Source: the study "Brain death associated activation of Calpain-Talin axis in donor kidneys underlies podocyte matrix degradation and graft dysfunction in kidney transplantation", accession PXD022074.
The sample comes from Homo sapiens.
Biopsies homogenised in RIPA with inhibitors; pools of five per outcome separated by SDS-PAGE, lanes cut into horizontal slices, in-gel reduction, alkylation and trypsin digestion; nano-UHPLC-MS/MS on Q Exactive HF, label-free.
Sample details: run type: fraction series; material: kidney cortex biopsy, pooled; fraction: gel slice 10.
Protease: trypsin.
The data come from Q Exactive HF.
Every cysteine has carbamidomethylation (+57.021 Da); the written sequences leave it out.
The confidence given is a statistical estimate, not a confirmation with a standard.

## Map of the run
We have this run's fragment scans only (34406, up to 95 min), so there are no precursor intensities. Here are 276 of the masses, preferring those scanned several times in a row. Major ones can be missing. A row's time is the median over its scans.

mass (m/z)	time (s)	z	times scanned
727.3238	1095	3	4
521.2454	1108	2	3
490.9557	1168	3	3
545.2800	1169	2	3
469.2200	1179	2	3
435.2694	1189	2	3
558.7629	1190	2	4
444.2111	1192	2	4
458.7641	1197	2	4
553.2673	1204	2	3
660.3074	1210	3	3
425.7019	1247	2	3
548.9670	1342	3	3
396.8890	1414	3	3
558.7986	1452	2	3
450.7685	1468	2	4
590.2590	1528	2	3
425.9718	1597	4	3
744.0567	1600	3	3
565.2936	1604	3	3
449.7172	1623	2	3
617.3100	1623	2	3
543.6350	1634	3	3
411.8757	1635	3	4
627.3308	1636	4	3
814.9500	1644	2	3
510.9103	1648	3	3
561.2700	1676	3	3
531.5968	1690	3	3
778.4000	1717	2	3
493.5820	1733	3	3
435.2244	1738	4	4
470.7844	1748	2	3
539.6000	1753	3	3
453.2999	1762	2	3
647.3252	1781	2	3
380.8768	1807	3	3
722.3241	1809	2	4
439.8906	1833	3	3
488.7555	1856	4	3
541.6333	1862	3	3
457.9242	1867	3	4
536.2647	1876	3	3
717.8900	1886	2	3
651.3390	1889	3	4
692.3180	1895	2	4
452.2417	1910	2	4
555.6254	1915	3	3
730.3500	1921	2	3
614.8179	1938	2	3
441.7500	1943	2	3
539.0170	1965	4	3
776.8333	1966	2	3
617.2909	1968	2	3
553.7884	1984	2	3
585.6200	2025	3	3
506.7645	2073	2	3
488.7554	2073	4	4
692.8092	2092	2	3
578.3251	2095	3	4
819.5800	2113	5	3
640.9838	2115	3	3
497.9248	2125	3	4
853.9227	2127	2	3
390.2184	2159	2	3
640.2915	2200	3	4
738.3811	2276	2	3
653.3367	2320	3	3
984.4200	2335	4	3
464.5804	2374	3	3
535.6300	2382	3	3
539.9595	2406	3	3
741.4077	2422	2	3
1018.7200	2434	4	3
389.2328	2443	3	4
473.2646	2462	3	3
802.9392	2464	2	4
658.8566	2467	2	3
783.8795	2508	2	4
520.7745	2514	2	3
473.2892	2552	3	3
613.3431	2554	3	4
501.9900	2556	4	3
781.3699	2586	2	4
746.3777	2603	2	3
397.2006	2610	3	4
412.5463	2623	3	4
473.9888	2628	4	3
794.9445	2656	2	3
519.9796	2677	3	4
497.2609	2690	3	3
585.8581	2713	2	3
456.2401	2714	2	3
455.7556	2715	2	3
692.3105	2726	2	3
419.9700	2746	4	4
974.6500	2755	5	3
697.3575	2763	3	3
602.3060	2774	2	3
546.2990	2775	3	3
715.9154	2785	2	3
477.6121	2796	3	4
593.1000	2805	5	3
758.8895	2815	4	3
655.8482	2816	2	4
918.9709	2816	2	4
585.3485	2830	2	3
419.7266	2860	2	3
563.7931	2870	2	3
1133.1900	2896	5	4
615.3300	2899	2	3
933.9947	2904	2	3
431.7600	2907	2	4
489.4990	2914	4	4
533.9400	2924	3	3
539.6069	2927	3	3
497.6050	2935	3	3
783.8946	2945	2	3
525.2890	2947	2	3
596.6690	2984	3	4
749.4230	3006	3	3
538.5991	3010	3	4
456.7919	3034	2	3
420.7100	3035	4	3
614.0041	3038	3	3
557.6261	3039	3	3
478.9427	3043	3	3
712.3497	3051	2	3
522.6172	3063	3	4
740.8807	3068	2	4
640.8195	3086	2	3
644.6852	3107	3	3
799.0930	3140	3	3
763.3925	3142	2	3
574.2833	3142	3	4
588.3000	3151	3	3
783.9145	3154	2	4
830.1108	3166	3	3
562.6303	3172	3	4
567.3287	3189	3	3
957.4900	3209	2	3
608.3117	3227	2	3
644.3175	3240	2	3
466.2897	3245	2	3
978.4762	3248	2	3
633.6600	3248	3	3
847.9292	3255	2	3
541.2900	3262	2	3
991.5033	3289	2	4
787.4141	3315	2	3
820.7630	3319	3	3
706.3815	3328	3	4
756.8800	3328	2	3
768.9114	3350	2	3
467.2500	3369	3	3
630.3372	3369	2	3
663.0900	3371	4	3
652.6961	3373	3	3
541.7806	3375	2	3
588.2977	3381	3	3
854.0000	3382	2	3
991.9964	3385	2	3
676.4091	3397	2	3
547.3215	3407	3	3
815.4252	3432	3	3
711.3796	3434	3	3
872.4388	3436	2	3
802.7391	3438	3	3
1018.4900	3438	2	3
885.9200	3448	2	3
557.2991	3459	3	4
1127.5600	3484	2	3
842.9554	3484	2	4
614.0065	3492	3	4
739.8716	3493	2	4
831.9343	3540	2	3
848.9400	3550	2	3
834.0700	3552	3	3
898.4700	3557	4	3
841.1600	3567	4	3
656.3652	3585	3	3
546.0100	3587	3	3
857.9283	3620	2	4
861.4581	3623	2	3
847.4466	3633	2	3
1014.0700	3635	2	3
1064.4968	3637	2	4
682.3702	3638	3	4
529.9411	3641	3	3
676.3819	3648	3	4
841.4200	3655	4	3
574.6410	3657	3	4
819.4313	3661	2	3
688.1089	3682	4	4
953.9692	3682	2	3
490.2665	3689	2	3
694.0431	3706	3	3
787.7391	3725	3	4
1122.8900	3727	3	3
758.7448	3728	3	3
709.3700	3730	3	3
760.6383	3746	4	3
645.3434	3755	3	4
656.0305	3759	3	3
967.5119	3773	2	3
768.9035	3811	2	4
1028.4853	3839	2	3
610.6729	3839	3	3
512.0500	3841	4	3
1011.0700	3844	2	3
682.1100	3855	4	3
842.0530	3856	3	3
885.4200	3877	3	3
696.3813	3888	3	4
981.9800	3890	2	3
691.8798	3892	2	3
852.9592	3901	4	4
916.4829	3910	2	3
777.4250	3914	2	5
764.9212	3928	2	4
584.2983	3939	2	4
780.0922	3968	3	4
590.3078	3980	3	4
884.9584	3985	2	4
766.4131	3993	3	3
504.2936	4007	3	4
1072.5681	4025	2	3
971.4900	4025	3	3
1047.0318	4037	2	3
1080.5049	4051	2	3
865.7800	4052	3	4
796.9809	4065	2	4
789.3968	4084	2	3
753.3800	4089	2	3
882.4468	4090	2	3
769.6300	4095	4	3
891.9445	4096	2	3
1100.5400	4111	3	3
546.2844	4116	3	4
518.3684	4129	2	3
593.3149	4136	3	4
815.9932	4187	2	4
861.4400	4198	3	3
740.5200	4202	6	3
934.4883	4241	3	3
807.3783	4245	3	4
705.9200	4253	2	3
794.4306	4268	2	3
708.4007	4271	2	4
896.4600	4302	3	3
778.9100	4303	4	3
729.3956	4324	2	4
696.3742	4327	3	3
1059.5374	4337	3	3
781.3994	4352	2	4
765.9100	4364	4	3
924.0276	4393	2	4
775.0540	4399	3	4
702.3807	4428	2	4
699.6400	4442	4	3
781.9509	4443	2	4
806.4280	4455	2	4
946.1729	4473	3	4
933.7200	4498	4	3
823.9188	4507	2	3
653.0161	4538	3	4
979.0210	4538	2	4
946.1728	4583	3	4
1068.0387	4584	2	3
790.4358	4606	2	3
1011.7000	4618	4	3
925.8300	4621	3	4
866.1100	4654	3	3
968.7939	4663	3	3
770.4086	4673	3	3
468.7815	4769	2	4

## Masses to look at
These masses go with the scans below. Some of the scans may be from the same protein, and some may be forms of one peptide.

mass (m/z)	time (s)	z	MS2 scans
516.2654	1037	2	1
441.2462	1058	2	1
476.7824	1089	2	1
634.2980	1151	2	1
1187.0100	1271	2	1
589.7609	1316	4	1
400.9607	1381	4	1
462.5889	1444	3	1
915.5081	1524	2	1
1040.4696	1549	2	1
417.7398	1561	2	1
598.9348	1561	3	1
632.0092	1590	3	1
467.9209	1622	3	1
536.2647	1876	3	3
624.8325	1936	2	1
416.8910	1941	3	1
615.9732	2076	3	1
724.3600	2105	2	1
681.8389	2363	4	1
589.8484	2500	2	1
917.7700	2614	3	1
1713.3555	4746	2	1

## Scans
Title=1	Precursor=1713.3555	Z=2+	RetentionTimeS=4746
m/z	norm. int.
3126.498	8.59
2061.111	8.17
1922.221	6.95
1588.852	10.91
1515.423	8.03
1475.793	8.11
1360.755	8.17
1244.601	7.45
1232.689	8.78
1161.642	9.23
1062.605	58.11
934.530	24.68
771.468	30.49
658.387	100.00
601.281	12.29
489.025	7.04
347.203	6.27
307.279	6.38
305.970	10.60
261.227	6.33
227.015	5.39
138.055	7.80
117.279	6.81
Top hit: MANEGFDPSTLSDPLYVLDQAVGAYLPLTTAR - fairly confident
Ions assigned: y3+ = 347.203, internal-PSTLSD = 601.281, y6+ = 658.387, y7+ = 771.468, y8+ = 934.530, y10+ = 1062.605, y11+ = 1161.642, y12+ = 1232.689, y13+ = 1360.755, y14+ = 1475.793, y15+ = 1588.852, y19+ = 2061.111

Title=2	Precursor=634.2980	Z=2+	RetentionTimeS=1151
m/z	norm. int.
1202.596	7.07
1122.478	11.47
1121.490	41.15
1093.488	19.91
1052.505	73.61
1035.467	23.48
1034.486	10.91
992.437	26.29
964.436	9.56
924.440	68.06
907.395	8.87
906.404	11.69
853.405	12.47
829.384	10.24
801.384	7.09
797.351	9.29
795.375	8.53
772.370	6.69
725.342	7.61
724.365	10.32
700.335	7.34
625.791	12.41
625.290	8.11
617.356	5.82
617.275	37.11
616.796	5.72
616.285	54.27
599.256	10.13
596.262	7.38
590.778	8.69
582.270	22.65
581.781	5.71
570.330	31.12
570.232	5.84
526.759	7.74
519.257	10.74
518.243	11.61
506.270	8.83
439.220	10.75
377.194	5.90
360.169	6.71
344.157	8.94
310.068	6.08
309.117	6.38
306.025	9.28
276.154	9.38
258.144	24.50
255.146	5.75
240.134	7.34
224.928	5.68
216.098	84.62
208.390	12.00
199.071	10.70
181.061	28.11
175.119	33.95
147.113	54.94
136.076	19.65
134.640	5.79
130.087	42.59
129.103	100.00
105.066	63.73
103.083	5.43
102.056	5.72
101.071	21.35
Top hit: SQQAEREYEK - confident
Ions assigned: imm Q = 101.071, imm E = 102.056, y1-H2O+ = 129.103, y1-NH3+ = 130.087, imm Y = 136.076, y1+ = 147.113, b2-NH3+ = 199.071, b2+ = 216.098, y2-H2O+ = 258.144, y2+ = 276.154, b3+ = 344.157, y3+ = 439.220, y8-NH3++ = 518.243, y8++ = 526.759, y9-H2O++ = 581.781, y9-NH3++ = 582.270, y9++ = 590.778, p-H2O++ = 625.290, p-NH3++ = 625.791, b6+ = 700.335, y5+ = 724.365, a7+ = 801.384, b7+ = 829.384, y6+ = 853.405, y7+ = 924.440, b8+ = 992.437, y8-H2O+ = 1034.486, y8-NH3+ = 1035.467, y8+ = 1052.505, a9+ = 1093.488, b9+ = 1121.490

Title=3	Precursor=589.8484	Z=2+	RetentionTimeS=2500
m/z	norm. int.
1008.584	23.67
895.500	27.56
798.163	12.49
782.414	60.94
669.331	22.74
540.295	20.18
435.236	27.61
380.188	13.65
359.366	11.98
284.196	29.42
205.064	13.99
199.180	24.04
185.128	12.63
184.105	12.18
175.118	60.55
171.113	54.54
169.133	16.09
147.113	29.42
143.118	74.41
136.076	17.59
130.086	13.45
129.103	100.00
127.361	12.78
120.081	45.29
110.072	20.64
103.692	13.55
Top hit: AVLLLEHVER - confident
Ions assigned: imm H = 110.072, a2+ = 143.118, b2+ = 171.113, y1+ = 175.118, b3+ = 284.196, y5+ = 669.331, y6+ = 782.414, y7+ = 895.500, y8+ = 1008.584

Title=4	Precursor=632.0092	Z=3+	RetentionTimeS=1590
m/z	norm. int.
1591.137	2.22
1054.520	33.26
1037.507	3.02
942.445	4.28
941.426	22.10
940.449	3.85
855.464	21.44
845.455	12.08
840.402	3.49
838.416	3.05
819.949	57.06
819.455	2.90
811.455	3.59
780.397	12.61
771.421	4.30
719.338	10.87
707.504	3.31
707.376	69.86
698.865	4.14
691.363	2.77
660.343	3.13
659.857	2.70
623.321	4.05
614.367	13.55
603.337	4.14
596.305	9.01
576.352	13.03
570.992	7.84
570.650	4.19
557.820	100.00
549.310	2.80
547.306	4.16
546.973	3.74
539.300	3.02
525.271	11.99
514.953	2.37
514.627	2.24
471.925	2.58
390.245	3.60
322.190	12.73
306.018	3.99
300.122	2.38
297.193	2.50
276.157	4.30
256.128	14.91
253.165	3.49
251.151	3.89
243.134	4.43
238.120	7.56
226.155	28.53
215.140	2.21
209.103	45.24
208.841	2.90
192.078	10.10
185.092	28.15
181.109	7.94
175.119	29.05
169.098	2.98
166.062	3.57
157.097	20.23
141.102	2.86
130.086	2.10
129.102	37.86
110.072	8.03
Top hit: SPAPKPSDLRPGDVSSKR - confident
Ions assigned: internal-PA-CO = 141.102, a2+ = 157.097, internal-PA = 169.098, y1+ = 175.119, b2+ = 185.092, internal-PK = 226.155, b3-H2O+ = 238.120, b3+ = 256.128, internal-APK = 297.193, y3+ = 390.245, y10-NH3++ = 549.310, y10++ = 557.820, y16+++ = 570.650, y5+ = 576.352, y13-NH3++ = 698.865, y13++ = 707.376, y14++ = 771.421, b8+ = 780.397, y15++ = 819.949, y8+ = 845.455, y16++ = 855.464

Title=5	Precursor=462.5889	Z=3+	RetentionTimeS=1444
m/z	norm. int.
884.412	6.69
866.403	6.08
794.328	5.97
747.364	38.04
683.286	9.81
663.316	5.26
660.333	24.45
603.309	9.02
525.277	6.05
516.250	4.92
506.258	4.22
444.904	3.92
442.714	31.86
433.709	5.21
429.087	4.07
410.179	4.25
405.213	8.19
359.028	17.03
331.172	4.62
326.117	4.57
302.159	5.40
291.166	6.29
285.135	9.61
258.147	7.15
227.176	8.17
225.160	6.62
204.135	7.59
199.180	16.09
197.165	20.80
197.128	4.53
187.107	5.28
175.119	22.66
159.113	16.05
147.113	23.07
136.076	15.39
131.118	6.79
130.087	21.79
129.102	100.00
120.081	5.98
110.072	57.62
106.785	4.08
Top hit: KIIFHSGPTNSGK - confident
Ions assigned: imm H = 110.072, imm F = 120.081, y1-H2O+ = 129.102, y1-NH3+ = 130.087, y1+ = 147.113, y2-NH3+ = 187.107, internal-II-CO = 199.180, y2+ = 204.135, b2-NH3+ = 225.160, internal-II = 227.176, internal-FH = 285.135, y3+ = 291.166, y6++ = 302.159, y4+ = 405.213, y9-H2O++ = 433.709, y9++ = 442.714, y5+ = 506.258, y10++ = 516.250, y6+ = 603.309, y7+ = 660.333, y8+ = 747.364

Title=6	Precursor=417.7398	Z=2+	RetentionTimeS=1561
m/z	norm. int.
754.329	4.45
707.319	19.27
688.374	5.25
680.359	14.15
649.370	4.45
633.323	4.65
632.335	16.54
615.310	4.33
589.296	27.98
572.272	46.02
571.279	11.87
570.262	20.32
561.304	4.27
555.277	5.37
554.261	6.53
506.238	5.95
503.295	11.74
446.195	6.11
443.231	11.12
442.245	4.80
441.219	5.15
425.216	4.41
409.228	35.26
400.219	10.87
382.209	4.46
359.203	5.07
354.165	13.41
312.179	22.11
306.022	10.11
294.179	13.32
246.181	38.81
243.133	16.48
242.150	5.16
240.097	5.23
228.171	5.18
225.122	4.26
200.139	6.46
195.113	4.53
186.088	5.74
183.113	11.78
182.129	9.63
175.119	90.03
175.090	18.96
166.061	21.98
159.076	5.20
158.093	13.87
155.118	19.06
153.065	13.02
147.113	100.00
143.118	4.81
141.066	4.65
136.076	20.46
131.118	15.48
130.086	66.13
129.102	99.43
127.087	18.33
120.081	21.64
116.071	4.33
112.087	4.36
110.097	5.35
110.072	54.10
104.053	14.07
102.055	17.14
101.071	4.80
Top hit: [Delta:H(2)C(2)]-KGFTEVK - fairly confident
Ions assigned: imm E = 102.055, imm F = 120.081, y1-H2O+ = 129.102, y1-NH3+ = 130.086, y1+ = 147.113, b1+ = 155.118, b2-NH3+ = 195.113, y2-H2O+ = 228.171, y2+ = 246.181, b3+ = 359.203, p-NH3++ = 409.228, b4-H2O+ = 442.245, b4-NH3+ = 443.231, a5+ = 561.304, b5-NH3+ = 572.272, b5+ = 589.296, y6+ = 680.359

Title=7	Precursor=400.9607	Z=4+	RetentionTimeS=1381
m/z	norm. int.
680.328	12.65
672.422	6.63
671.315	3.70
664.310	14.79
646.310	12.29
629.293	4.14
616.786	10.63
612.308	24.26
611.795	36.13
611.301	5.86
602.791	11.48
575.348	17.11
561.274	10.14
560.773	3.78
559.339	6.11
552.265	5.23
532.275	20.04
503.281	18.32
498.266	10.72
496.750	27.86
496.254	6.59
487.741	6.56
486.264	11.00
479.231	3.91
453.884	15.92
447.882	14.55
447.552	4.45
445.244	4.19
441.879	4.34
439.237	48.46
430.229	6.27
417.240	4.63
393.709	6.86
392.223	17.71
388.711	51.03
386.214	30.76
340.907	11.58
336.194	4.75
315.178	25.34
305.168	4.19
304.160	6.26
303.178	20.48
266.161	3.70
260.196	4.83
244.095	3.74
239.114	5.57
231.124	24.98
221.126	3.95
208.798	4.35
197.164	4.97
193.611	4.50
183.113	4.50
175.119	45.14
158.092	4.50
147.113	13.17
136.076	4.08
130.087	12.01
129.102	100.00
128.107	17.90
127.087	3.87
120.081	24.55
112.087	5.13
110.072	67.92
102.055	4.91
Top hit: LKHTEN[Deamidated]TFSRPGGR - confident
Ions assigned: imm E = 102.055, imm H = 110.072, imm R-NH3 = 112.087, imm F = 120.081, b3+++ = 127.087, y1-NH3+ = 158.092, y1+ = 175.119, y4++ = 193.611, internal-HT = 239.114, internal-KH = 266.161, b5++ = 305.168, y6++ = 315.178, y4+ = 386.214, y7++ = 388.711, y8-H2O++ = 430.229, y8++ = 439.237, y12+++ = 453.884, y9-H2O++ = 487.741, internal-KHTE = 496.254, y9++ = 496.750, y10-H2O++ = 552.265, y10++ = 561.274, y11-H2O++ = 602.791, y11++ = 611.795, y12-H2O++ = 671.315, y12++ = 680.328

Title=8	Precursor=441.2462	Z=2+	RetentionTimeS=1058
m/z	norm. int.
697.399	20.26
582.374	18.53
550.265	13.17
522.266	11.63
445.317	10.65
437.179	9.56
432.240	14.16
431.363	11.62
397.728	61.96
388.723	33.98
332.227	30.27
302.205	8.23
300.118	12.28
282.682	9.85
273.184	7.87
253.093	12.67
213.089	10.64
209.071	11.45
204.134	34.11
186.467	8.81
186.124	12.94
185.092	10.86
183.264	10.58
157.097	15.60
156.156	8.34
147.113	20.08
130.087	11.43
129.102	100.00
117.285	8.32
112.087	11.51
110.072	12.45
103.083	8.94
Top hit: SPDHIKGK - confident
Ions assigned: imm H = 110.072, y1-H2O+ = 129.102, y1-NH3+ = 130.087, y1+ = 147.113, a2+ = 157.097, b2+ = 185.092, y2-H2O+ = 186.124, y2+ = 204.134, internal-PD = 213.089, internal-DH = 253.093, b3+ = 300.118, y3+ = 332.227, y7-H2O++ = 388.723, y7++ = 397.728, p-H2O++ = 432.240, b4+ = 437.179, y4+ = 445.317, a5+ = 522.266, b5+ = 550.265, y5+ = 582.374, y6+ = 697.399

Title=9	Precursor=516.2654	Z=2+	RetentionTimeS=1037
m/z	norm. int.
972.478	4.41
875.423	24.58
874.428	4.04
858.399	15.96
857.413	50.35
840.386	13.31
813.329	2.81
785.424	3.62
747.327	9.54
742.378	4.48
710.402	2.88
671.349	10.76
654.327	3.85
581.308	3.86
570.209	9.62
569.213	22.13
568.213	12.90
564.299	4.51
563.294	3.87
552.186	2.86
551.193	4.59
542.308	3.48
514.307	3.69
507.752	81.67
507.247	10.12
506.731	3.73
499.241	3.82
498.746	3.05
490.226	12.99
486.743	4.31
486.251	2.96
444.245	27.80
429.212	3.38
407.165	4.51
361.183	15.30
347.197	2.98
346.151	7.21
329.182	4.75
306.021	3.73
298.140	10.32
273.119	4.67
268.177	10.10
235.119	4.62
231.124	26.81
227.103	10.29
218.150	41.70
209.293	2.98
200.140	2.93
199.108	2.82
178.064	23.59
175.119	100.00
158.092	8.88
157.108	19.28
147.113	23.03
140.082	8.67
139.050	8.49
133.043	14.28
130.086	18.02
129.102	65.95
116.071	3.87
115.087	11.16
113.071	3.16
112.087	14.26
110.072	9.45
Top hit: RKQEEADR - confident
Ions assigned: imm R-NH3 = 112.087, y1-H2O+ = 157.108, y1-NH3+ = 158.092, y1+ = 175.119, b2-NH3+ = 268.177, y2-NH3+ = 273.119, y3+ = 361.183, b7++ = 429.212, y4+ = 490.226, p-NH3++ = 507.752, a4+ = 514.307, b4+ = 542.308, b5-NH3+ = 654.327, b5+ = 671.349, b6+ = 742.378, y6+ = 747.327, b7-NH3+ = 840.386, b7+ = 857.413, y7-NH3+ = 858.399, y7+ = 875.423

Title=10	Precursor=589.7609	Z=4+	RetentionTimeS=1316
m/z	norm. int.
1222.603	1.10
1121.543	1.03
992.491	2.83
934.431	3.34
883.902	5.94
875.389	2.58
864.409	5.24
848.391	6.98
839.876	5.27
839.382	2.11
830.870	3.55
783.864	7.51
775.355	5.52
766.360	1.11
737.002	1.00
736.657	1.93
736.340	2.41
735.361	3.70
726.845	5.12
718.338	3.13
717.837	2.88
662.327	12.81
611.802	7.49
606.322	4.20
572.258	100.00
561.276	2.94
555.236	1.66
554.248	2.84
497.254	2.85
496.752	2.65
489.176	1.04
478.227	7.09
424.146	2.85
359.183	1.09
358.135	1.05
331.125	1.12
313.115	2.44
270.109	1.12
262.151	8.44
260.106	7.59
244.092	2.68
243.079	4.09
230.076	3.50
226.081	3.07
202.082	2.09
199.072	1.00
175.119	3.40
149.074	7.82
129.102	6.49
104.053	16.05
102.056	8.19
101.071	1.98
Top hit: MQNDTAENETTEKEEKSESR - confident
Ions assigned: imm Q = 101.071, imm E = 102.056, imm M = 104.053, y1+ = 175.119, internal-ND-CO = 202.082, internal-EN-H2O = 226.081, internal-ND = 230.076, b2-NH3+ = 243.079, internal-EN = 244.092, b2+ = 260.106, y2+ = 262.151, internal-NDT-H2O = 313.115, internal-NDT = 331.125, internal-QND = 358.135, y6-H2O++ = 359.183, y4+ = 478.227, b4+ = 489.176, y8++ = 496.752, y8++ isotope = 497.254, y9++ = 561.276, y5+ = 606.322, y10++ = 611.802, y11++ = 662.327, y12-H2O++ = 717.837, y6-NH3+ = 718.338, y12++ = 726.845, y6+ = 735.361, y13-NH3++ = 775.355, y13++ = 783.864, y14-H2O++ = 839.382, y14-NH3++ = 839.876, y14++ = 848.391, y7+ = 864.409, y15-NH3++ = 875.389, y15++ = 883.902, y16++ = 934.431, y8+ = 992.491, y9+ = 1121.543, y10+ = 1222.603

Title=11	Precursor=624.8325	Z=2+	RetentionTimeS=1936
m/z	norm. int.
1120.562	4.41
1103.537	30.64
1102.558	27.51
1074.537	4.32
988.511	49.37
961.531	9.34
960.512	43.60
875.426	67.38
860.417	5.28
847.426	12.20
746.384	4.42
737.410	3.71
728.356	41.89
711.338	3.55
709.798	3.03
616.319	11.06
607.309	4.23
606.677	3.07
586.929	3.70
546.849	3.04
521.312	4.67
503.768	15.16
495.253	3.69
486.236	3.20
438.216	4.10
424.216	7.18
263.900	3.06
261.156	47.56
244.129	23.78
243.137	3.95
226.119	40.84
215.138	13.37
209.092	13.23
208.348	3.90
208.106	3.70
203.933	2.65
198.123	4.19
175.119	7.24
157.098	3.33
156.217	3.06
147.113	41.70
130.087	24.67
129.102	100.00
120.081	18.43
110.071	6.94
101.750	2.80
Top hit: IEERAEFLNK - fairly confident
Ions assigned: imm F = 120.081, y1-H2O+ = 129.102, y1-NH3+ = 130.087, y1+ = 147.113, a2+ = 215.138, b2+ = 243.137, y2-NH3+ = 244.129, y2+ = 261.156, b7++ = 438.216, y8-NH3++ = 495.253, y8++ = 503.768, y4+ = 521.312, p-NH3++ = 616.319, b6-NH3+ = 711.338, b6+ = 728.356, a7+ = 847.426, b7+ = 875.426, a8+ = 960.512, b8+ = 988.511, b9+ = 1102.558

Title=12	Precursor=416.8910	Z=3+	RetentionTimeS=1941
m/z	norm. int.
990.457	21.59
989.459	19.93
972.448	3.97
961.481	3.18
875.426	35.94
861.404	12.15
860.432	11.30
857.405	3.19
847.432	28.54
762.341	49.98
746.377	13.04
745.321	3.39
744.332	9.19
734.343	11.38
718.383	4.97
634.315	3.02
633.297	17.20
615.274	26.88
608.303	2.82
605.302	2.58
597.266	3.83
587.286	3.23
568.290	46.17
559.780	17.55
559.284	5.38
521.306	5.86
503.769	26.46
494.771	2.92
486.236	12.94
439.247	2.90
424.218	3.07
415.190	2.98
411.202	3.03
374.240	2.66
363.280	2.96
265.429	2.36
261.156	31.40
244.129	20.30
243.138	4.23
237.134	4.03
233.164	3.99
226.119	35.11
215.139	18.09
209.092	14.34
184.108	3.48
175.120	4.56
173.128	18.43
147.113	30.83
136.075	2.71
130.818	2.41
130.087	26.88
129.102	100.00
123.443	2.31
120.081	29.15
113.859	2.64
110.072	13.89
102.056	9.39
Same neutral mass as scan 11, in a different charge state and at about the same time. The peaks in common include scan 11's b7+, y1+, y2+, y4+ and y8++.
Top hit: IEERAEFLNK - confident
Ions assigned: imm E = 102.056, imm F = 120.081, y1-H2O+ = 129.102, y1-NH3+ = 130.087, y1+ = 147.113, a2+ = 215.139, y2-NH3+ = 244.129, y2+ = 261.156, y3+ = 374.240, y7++ = 439.247, y8++ = 503.769, y4+ = 521.306, y9-H2O++ = 559.284, y9-NH3++ = 559.780, y9++ = 568.290, a7+ = 847.432, b7+ = 875.426

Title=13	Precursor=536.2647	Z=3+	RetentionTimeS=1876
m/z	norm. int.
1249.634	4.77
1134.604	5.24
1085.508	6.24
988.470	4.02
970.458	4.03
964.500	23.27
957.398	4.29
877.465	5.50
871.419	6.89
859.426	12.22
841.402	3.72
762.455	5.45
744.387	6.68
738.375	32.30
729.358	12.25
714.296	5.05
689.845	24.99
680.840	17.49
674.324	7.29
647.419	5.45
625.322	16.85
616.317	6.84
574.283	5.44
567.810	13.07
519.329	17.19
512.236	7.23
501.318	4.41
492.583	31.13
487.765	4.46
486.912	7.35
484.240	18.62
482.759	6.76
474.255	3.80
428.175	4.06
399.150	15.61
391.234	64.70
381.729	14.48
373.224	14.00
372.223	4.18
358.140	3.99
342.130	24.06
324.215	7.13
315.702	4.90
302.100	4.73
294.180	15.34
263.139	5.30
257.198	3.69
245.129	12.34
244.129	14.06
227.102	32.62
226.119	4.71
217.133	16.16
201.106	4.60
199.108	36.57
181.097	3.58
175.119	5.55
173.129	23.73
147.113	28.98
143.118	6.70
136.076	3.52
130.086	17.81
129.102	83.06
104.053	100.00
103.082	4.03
Top hit: MPEDGLSDDKKPFK - confident
Ions assigned: imm M = 104.053, y1-H2O+ = 129.102, y1-NH3+ = 130.086, y1+ = 147.113, internal-PE-CO = 199.108, a2+ = 201.106, internal-PF-CO = 217.133, internal-PE = 227.102, internal-DK = 244.129, internal-PF = 245.129, internal-KK = 257.198, y2+ = 294.180, internal-EDG = 302.100, y5-NH3++ = 315.702, y5++ = 324.215, internal-PED = 342.130, b3+ = 358.140, internal-DKK = 372.223, y3-H2O+ = 373.224, y6++ = 381.729, y3+ = 391.234, internal-PEDG = 399.150, y8++ = 482.759, y13+++ = 492.583, y4-H2O+ = 501.318, internal-PEDGL = 512.236, y4+ = 519.329, y10++ = 567.810, y11-H2O++ = 616.317, y11++ = 625.322, y5+ = 647.419, y12-H2O++ = 680.840, y12++ = 689.845, y13-H2O++ = 729.358, y13++ = 738.375, y6+ = 762.455, y7+ = 877.465, y8+ = 964.500, y10+ = 1134.604, y11+ = 1249.634

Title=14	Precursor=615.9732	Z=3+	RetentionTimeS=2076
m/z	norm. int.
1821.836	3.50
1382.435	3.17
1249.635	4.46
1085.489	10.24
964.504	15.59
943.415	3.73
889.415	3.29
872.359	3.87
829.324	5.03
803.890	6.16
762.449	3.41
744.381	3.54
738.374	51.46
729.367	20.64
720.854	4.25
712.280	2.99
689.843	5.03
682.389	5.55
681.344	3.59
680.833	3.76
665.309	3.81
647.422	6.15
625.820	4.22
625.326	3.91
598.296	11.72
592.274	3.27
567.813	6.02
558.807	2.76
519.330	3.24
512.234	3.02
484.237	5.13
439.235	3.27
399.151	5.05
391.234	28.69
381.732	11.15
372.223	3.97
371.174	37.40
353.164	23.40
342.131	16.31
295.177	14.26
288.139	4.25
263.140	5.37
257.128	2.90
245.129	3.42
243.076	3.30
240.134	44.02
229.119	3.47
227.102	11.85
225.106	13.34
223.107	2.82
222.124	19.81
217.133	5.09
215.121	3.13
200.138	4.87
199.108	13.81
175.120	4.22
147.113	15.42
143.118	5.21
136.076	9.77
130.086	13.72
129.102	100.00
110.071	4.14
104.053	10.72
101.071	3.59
Compared with scan 13, this peptide measures about 239.13 Da heavier. Shared peaks include scan 13's y6+, y6++, y8+, y10++, y11+, y11++, y12++ and y13++.
Top hit: [Gln->pyro-Glu]-QKMPEDGLSDDKKPFK - confident
Ions assigned: imm Q = 101.071, imm M = 104.053, y1-H2O+ = 129.102, y1-NH3+ = 130.086, y1+ = 147.113, internal-PE-CO = 199.108, internal-PF-CO = 217.133, b2-H2O+ = 222.124, b2-NH3+ = 223.107, internal-PE = 227.102, b2+ = 240.134, internal-PF = 245.129, internal-PED = 342.131, b3-H2O+ = 353.164, b3+ = 371.174, internal-DKK = 372.223, y6++ = 381.732, y3+ = 391.234, internal-PEDG = 399.151, y7++ = 439.235, internal-PEDGL = 512.234, y4+ = 519.330, y10-H2O++ = 558.807, y10++ = 567.813, y11++ = 625.326, y5+ = 647.422, y12-H2O++ = 680.833, y12-NH3++ = 681.344, y12++ = 689.843, y13-H2O++ = 729.367, y13++ = 738.374, y6+ = 762.449, y14++ = 803.890, y8+ = 964.504, y11+ = 1249.635

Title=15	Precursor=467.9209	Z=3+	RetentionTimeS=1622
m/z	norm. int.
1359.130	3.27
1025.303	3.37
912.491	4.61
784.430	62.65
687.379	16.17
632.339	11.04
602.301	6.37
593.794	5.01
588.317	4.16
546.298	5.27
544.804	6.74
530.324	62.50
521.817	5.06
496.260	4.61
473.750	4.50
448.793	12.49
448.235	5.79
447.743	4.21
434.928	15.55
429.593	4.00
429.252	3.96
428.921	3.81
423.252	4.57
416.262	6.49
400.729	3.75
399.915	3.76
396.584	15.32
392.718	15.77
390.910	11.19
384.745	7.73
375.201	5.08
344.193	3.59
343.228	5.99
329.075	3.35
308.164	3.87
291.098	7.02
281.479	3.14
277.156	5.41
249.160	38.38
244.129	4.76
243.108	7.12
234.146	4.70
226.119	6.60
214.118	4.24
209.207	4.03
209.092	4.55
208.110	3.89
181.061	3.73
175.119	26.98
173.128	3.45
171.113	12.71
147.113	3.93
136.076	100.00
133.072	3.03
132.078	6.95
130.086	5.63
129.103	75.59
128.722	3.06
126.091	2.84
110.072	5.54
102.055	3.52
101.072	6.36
Top hit: YLVNQPPSKAER - confident
Ions assigned: imm Q = 101.072, imm E = 102.055, imm Y = 136.076, y1+ = 175.119, internal-VN = 214.118, internal-QP = 226.119, internal-NQ = 243.108, a2+ = 249.160, b2+ = 277.156, y6++ = 344.193, y3+ = 375.201, y7++ = 392.718, y8-H2O++ = 447.743, y8-NH3++ = 448.235, y6+ = 687.379, y7+ = 784.430, y8+ = 912.491

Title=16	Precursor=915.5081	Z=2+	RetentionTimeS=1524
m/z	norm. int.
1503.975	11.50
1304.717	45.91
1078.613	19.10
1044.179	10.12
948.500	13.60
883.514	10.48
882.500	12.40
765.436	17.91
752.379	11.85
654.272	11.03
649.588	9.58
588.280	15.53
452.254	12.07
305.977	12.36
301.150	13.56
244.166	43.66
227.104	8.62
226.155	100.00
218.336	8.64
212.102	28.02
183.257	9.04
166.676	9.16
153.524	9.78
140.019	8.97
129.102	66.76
Top hit: ASAAPKPEPVPVQKGEPK - fairly confident
Ions assigned: y1-H2O+ = 129.102, b3-H2O+ = 212.102, y2-H2O+ = 226.155, y2+ = 244.166, b4+ = 301.150, b8+ = 752.379, y14++ = 765.436, y8+ = 882.500, b10+ = 948.500, y10+ = 1078.613, y12+ = 1304.717

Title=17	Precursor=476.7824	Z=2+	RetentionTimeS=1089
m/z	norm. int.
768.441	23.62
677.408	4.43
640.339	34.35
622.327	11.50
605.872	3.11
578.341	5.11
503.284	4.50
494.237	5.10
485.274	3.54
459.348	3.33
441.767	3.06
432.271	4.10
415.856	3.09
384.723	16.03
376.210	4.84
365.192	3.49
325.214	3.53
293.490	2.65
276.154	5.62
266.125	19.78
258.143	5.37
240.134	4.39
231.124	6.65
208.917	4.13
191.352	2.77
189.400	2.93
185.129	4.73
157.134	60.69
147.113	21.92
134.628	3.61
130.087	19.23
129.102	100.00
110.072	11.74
Top hit: AIKHQVEK - confident
Ions assigned: imm H = 110.072, y1-H2O+ = 129.102, y1-NH3+ = 130.087, y1+ = 147.113, a2+ = 157.134, b2+ = 185.129, y2-H2O+ = 258.143, internal-HQ = 266.125, y2+ = 276.154, internal-HQV = 365.192, y6-NH3++ = 376.210, y6++ = 384.723, b4-H2O+ = 432.271, y4-H2O+ = 485.274, internal-HQVE = 494.237, y4+ = 503.284, b5+ = 578.341, y5-H2O+ = 622.327, y5+ = 640.339, b6+ = 677.408, y6+ = 768.441

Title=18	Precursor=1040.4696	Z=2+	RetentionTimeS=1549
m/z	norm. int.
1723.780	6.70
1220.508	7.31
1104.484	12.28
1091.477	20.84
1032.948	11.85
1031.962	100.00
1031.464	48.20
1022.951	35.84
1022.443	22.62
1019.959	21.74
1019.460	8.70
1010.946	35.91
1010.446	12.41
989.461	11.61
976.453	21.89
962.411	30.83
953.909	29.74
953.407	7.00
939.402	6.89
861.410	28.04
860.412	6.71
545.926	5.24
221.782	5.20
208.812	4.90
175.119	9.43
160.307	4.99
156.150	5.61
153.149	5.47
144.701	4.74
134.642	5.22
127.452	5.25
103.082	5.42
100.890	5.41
Top hit: IAYQRNDDDEEEAARER - fairly confident
Ions assigned: y1+ = 175.119, y7+ = 860.412, b7+ = 861.410, y15-H2O++ = 939.402, b16++ = 953.407, b8+ = 976.453, y8+ = 989.461, p-H2O++ = 1031.464, p-NH3++ = 1031.962, b9+ = 1091.477, y9+ = 1104.484, b10+ = 1220.508

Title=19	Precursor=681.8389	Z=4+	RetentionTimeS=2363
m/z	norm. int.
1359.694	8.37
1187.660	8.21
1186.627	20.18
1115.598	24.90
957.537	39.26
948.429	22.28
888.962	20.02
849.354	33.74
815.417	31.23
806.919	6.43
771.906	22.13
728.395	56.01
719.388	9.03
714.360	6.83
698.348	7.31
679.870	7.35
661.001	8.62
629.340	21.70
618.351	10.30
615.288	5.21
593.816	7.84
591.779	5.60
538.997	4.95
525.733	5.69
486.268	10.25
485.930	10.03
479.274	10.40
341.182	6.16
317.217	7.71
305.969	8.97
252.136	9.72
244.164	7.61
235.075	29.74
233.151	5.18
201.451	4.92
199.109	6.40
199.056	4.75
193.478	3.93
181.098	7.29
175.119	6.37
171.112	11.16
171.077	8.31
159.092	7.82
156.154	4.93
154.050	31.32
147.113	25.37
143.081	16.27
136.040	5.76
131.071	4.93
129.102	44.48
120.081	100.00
Top hit: SM[Oxidation]WEKGNVFSSPTAAGTPNKETAGLK - confident
Ions assigned: imm F = 120.081, y1-H2O+ = 129.102, internal-AA = 143.081, y1+ = 147.113, imm W = 159.092, b2-CH4SO+ = 171.077, internal-GL = 171.112, internal-PT-H2O = 181.098, internal-PT = 199.109, b2+ = 235.075, y3+ = 317.217, internal-PTAA = 341.182, y9++ = 479.274, y15+++ = 485.930, y15+++ isotope = 486.268, y12++ = 593.816, y6+ = 618.351, y13++ = 629.340, y14++ = 679.870, y15-H2O++ = 719.388, y15++ = 728.395, y16++ = 771.906, y17-NH3++ = 806.919, y17++ = 815.417, b7+ = 849.354, y18++ = 888.962, b8+ = 948.429, y9+ = 957.537, y11+ = 1115.598, y12+ = 1186.627

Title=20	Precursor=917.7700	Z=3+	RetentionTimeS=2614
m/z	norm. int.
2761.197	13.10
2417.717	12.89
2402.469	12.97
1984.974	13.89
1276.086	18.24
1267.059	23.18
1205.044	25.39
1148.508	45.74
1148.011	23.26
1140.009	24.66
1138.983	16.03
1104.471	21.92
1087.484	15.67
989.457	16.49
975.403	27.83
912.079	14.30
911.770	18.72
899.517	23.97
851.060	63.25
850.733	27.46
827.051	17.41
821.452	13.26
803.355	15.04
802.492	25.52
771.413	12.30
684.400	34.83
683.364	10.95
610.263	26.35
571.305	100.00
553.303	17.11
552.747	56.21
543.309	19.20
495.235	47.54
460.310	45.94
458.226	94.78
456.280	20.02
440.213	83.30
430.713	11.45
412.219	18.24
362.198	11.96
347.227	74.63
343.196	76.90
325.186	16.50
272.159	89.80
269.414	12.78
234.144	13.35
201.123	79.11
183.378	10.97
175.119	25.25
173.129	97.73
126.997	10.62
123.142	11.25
Top hit: SLAALSQIAYQRN[Deamidated]DDDEEEAARER - tentative; else SLAALSQIAYQ[Deamidated]RNDDDEEEAARER - doubtful; else SLAALSQ[Deamidated]IAYQRNDDDEEEAARER - doubtful
The doubt is over which residue is modified.
Ions assigned, assuming the first: a2+ = 173.129, y1+ = 175.119, b2+ = 201.123, b3+ = 272.159, b4-H2O+ = 325.186, b4+ = 343.196, y7++ = 430.713, b5+ = 456.280, y8++ = 495.235, b6+ = 543.309, y9++ = 552.747, y10++ = 610.263, y22+++ = 851.060, p-H2O+++ = 911.770, p-NH3+++ = 912.079, y16-H2O++ = 975.403, y8+ = 989.457, y19++ = 1148.508, y20++ = 1205.044, y22++ = 1276.086

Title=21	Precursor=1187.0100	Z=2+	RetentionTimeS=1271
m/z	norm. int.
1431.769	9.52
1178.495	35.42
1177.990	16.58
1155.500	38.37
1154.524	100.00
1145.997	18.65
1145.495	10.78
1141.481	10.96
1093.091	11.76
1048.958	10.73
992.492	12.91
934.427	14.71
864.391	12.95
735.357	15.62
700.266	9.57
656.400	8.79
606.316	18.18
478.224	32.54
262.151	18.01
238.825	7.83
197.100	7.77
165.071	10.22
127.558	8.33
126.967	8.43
Top hit: M[Oxidation]QNDTAENETTEKEEKSESR as its M+1 isotope - leaning; else M[Oxidation]Q[Deamidated]NDTAENETTEKEEKSESR - doubtful
The extra dalton could be deamidation or an isotope peak.
Ions assigned, assuming the first: y2+ = 262.151, y4+ = 478.224, y5+ = 606.316, y6+ = 735.357, y7+ = 864.391, y16++ = 934.427, y8+ = 992.492, y18++ = 1048.958, p-NH3++ = 1177.990, p-NH3++ isotope = 1178.495

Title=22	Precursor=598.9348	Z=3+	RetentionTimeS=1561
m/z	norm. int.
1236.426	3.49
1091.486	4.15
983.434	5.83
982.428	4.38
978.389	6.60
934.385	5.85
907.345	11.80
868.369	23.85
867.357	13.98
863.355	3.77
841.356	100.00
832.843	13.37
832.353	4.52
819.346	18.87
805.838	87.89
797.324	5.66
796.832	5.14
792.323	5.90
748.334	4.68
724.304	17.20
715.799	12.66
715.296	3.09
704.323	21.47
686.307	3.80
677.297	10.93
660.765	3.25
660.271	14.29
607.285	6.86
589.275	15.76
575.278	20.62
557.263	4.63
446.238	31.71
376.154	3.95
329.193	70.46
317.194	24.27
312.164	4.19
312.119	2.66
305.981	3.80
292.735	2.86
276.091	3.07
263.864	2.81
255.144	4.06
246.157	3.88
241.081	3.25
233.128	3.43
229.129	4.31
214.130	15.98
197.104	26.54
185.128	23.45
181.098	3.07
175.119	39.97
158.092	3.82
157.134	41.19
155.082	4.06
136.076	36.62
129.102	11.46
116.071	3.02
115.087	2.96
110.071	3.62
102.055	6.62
Relative to scan 18, this peptide measures about 285.14 Da lighter. Shared peaks include that scan's b9+ and y1+. Shifted by that mass: that scan's y7+ to 575.278 (y5+ here), y8+ to 704.323 (y6+ here), y9+ to 819.346 (y7+ here).
Top hit: IAYQRNDDDEEEAAR - confident
Ions assigned: imm E = 102.055, imm Y = 136.076, a2+ = 157.134, y1-NH3+ = 158.092, y1+ = 175.119, b2+ = 185.128, y2-NH3+ = 229.129, y2+ = 246.157, y3+ = 317.194, y4+ = 446.238, y5-H2O+ = 557.263, y5+ = 575.278, y11++ = 660.271, y6-H2O+ = 686.307, y6+ = 704.323, y12-H2O++ = 715.296, y12-NH3++ = 715.799, y12++ = 724.304, y13-H2O++ = 796.832, y13-NH3++ = 797.324, y13++ = 805.838, y7+ = 819.346, y14-H2O++ = 832.353, y14-NH3++ = 832.843, y14++ = 841.356, y8+ = 934.385, b9+ = 1091.486

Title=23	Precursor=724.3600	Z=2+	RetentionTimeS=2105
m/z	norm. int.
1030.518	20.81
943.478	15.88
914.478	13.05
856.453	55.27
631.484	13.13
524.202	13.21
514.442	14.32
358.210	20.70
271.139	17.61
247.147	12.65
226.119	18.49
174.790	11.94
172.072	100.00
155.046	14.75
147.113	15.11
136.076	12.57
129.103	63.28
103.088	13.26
Top hit: GNVFSSPTAAGTPNK - confident
Ions assigned: y1-H2O+ = 129.103, y1+ = 147.113, b2-NH3+ = 155.046, b2+ = 172.072, internal-VF = 247.147, b3+ = 271.139, y3+ = 358.210, y9+ = 856.453, y10+ = 943.478, y11+ = 1030.518

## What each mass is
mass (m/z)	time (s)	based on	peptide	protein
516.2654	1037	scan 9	RKQEEADR	CALD1
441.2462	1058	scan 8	SPDHIKGK	ZNF326
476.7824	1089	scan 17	AIKHQVEK	PLXNB2
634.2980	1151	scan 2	SQQAEREYEK	PLXNB2
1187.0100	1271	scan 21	M[Oxidation]QNDTAENETTEKEEKSESR as its M+1 isotope (uncertain)	CALD1
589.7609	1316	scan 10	MQNDTAENETTEKEEKSESR	CALD1
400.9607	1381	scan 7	LKHTEN[Deamidated]TFSRPGGR	CALD1
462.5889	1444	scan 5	KIIFHSGPTNSGK	SUPV3L1
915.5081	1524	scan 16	ASAAPKPEPVPVQKGEPK	PDLIM5
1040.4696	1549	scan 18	IAYQRNDDDEEEAARER	CALD1
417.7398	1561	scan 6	[Delta:H(2)C(2)]-KGFTEVK	CALD1
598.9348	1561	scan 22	IAYQRNDDDEEEAAR	CALD1
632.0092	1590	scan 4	SPAPKPSDLRPGDVSSKR	CALD1
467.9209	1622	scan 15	YLVNQPPSKAER	SLC27A3
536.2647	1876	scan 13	MPEDGLSDDKKPFK	CALD1
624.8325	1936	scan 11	IEERAEFLNK	CALD1
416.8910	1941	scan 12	IEERAEFLNK	CALD1
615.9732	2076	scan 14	[Gln->pyro-Glu]-QKMPEDGLSDDKKPFK	CALD1
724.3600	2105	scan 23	GNVFSSPTAAGTPNK	CALD1
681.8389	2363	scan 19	SM[Oxidation]WEKGNVFSSPTAAGTPNKETAGLK	CALD1
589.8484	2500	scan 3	AVLLLEHVER	ACSL6
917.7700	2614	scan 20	SLAALSQIAYQRN[Deamidated]DDDEEEAARER (uncertain)	a variant or close relative of CALD1, if the peptide is right
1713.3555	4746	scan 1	MANEGFDPSTLSDPLYVLDQAVGAYLPLTTAR	SLC27A3

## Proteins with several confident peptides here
- Scans 1 and 15: 2 peptides of Long-chain fatty acid transport protein 3 (SLC27A3, Q5K4L6). These scans cover residues 381-392 and 641-672 of its 683 residues.
- Scans 2 and 17: 2 peptides of Plexin-B2 (PLXNB2, O15031). These scans cover residues 1224-1233 and 1427-1434 of its 1838 residues.
- Scans 4, 6, 7, 9, 10, 11, 12, 13, 14, 18, 19, 21, 22 and 23: 12 peptides of Caldesmon (CALD1, Q05682). These scans cover residues 25-41, 137-156, 486-492, 503-516, 586-593, 620-635, 646-655, 714-739 and 759-776 of its 793 residues. Scan 20 may belong here too.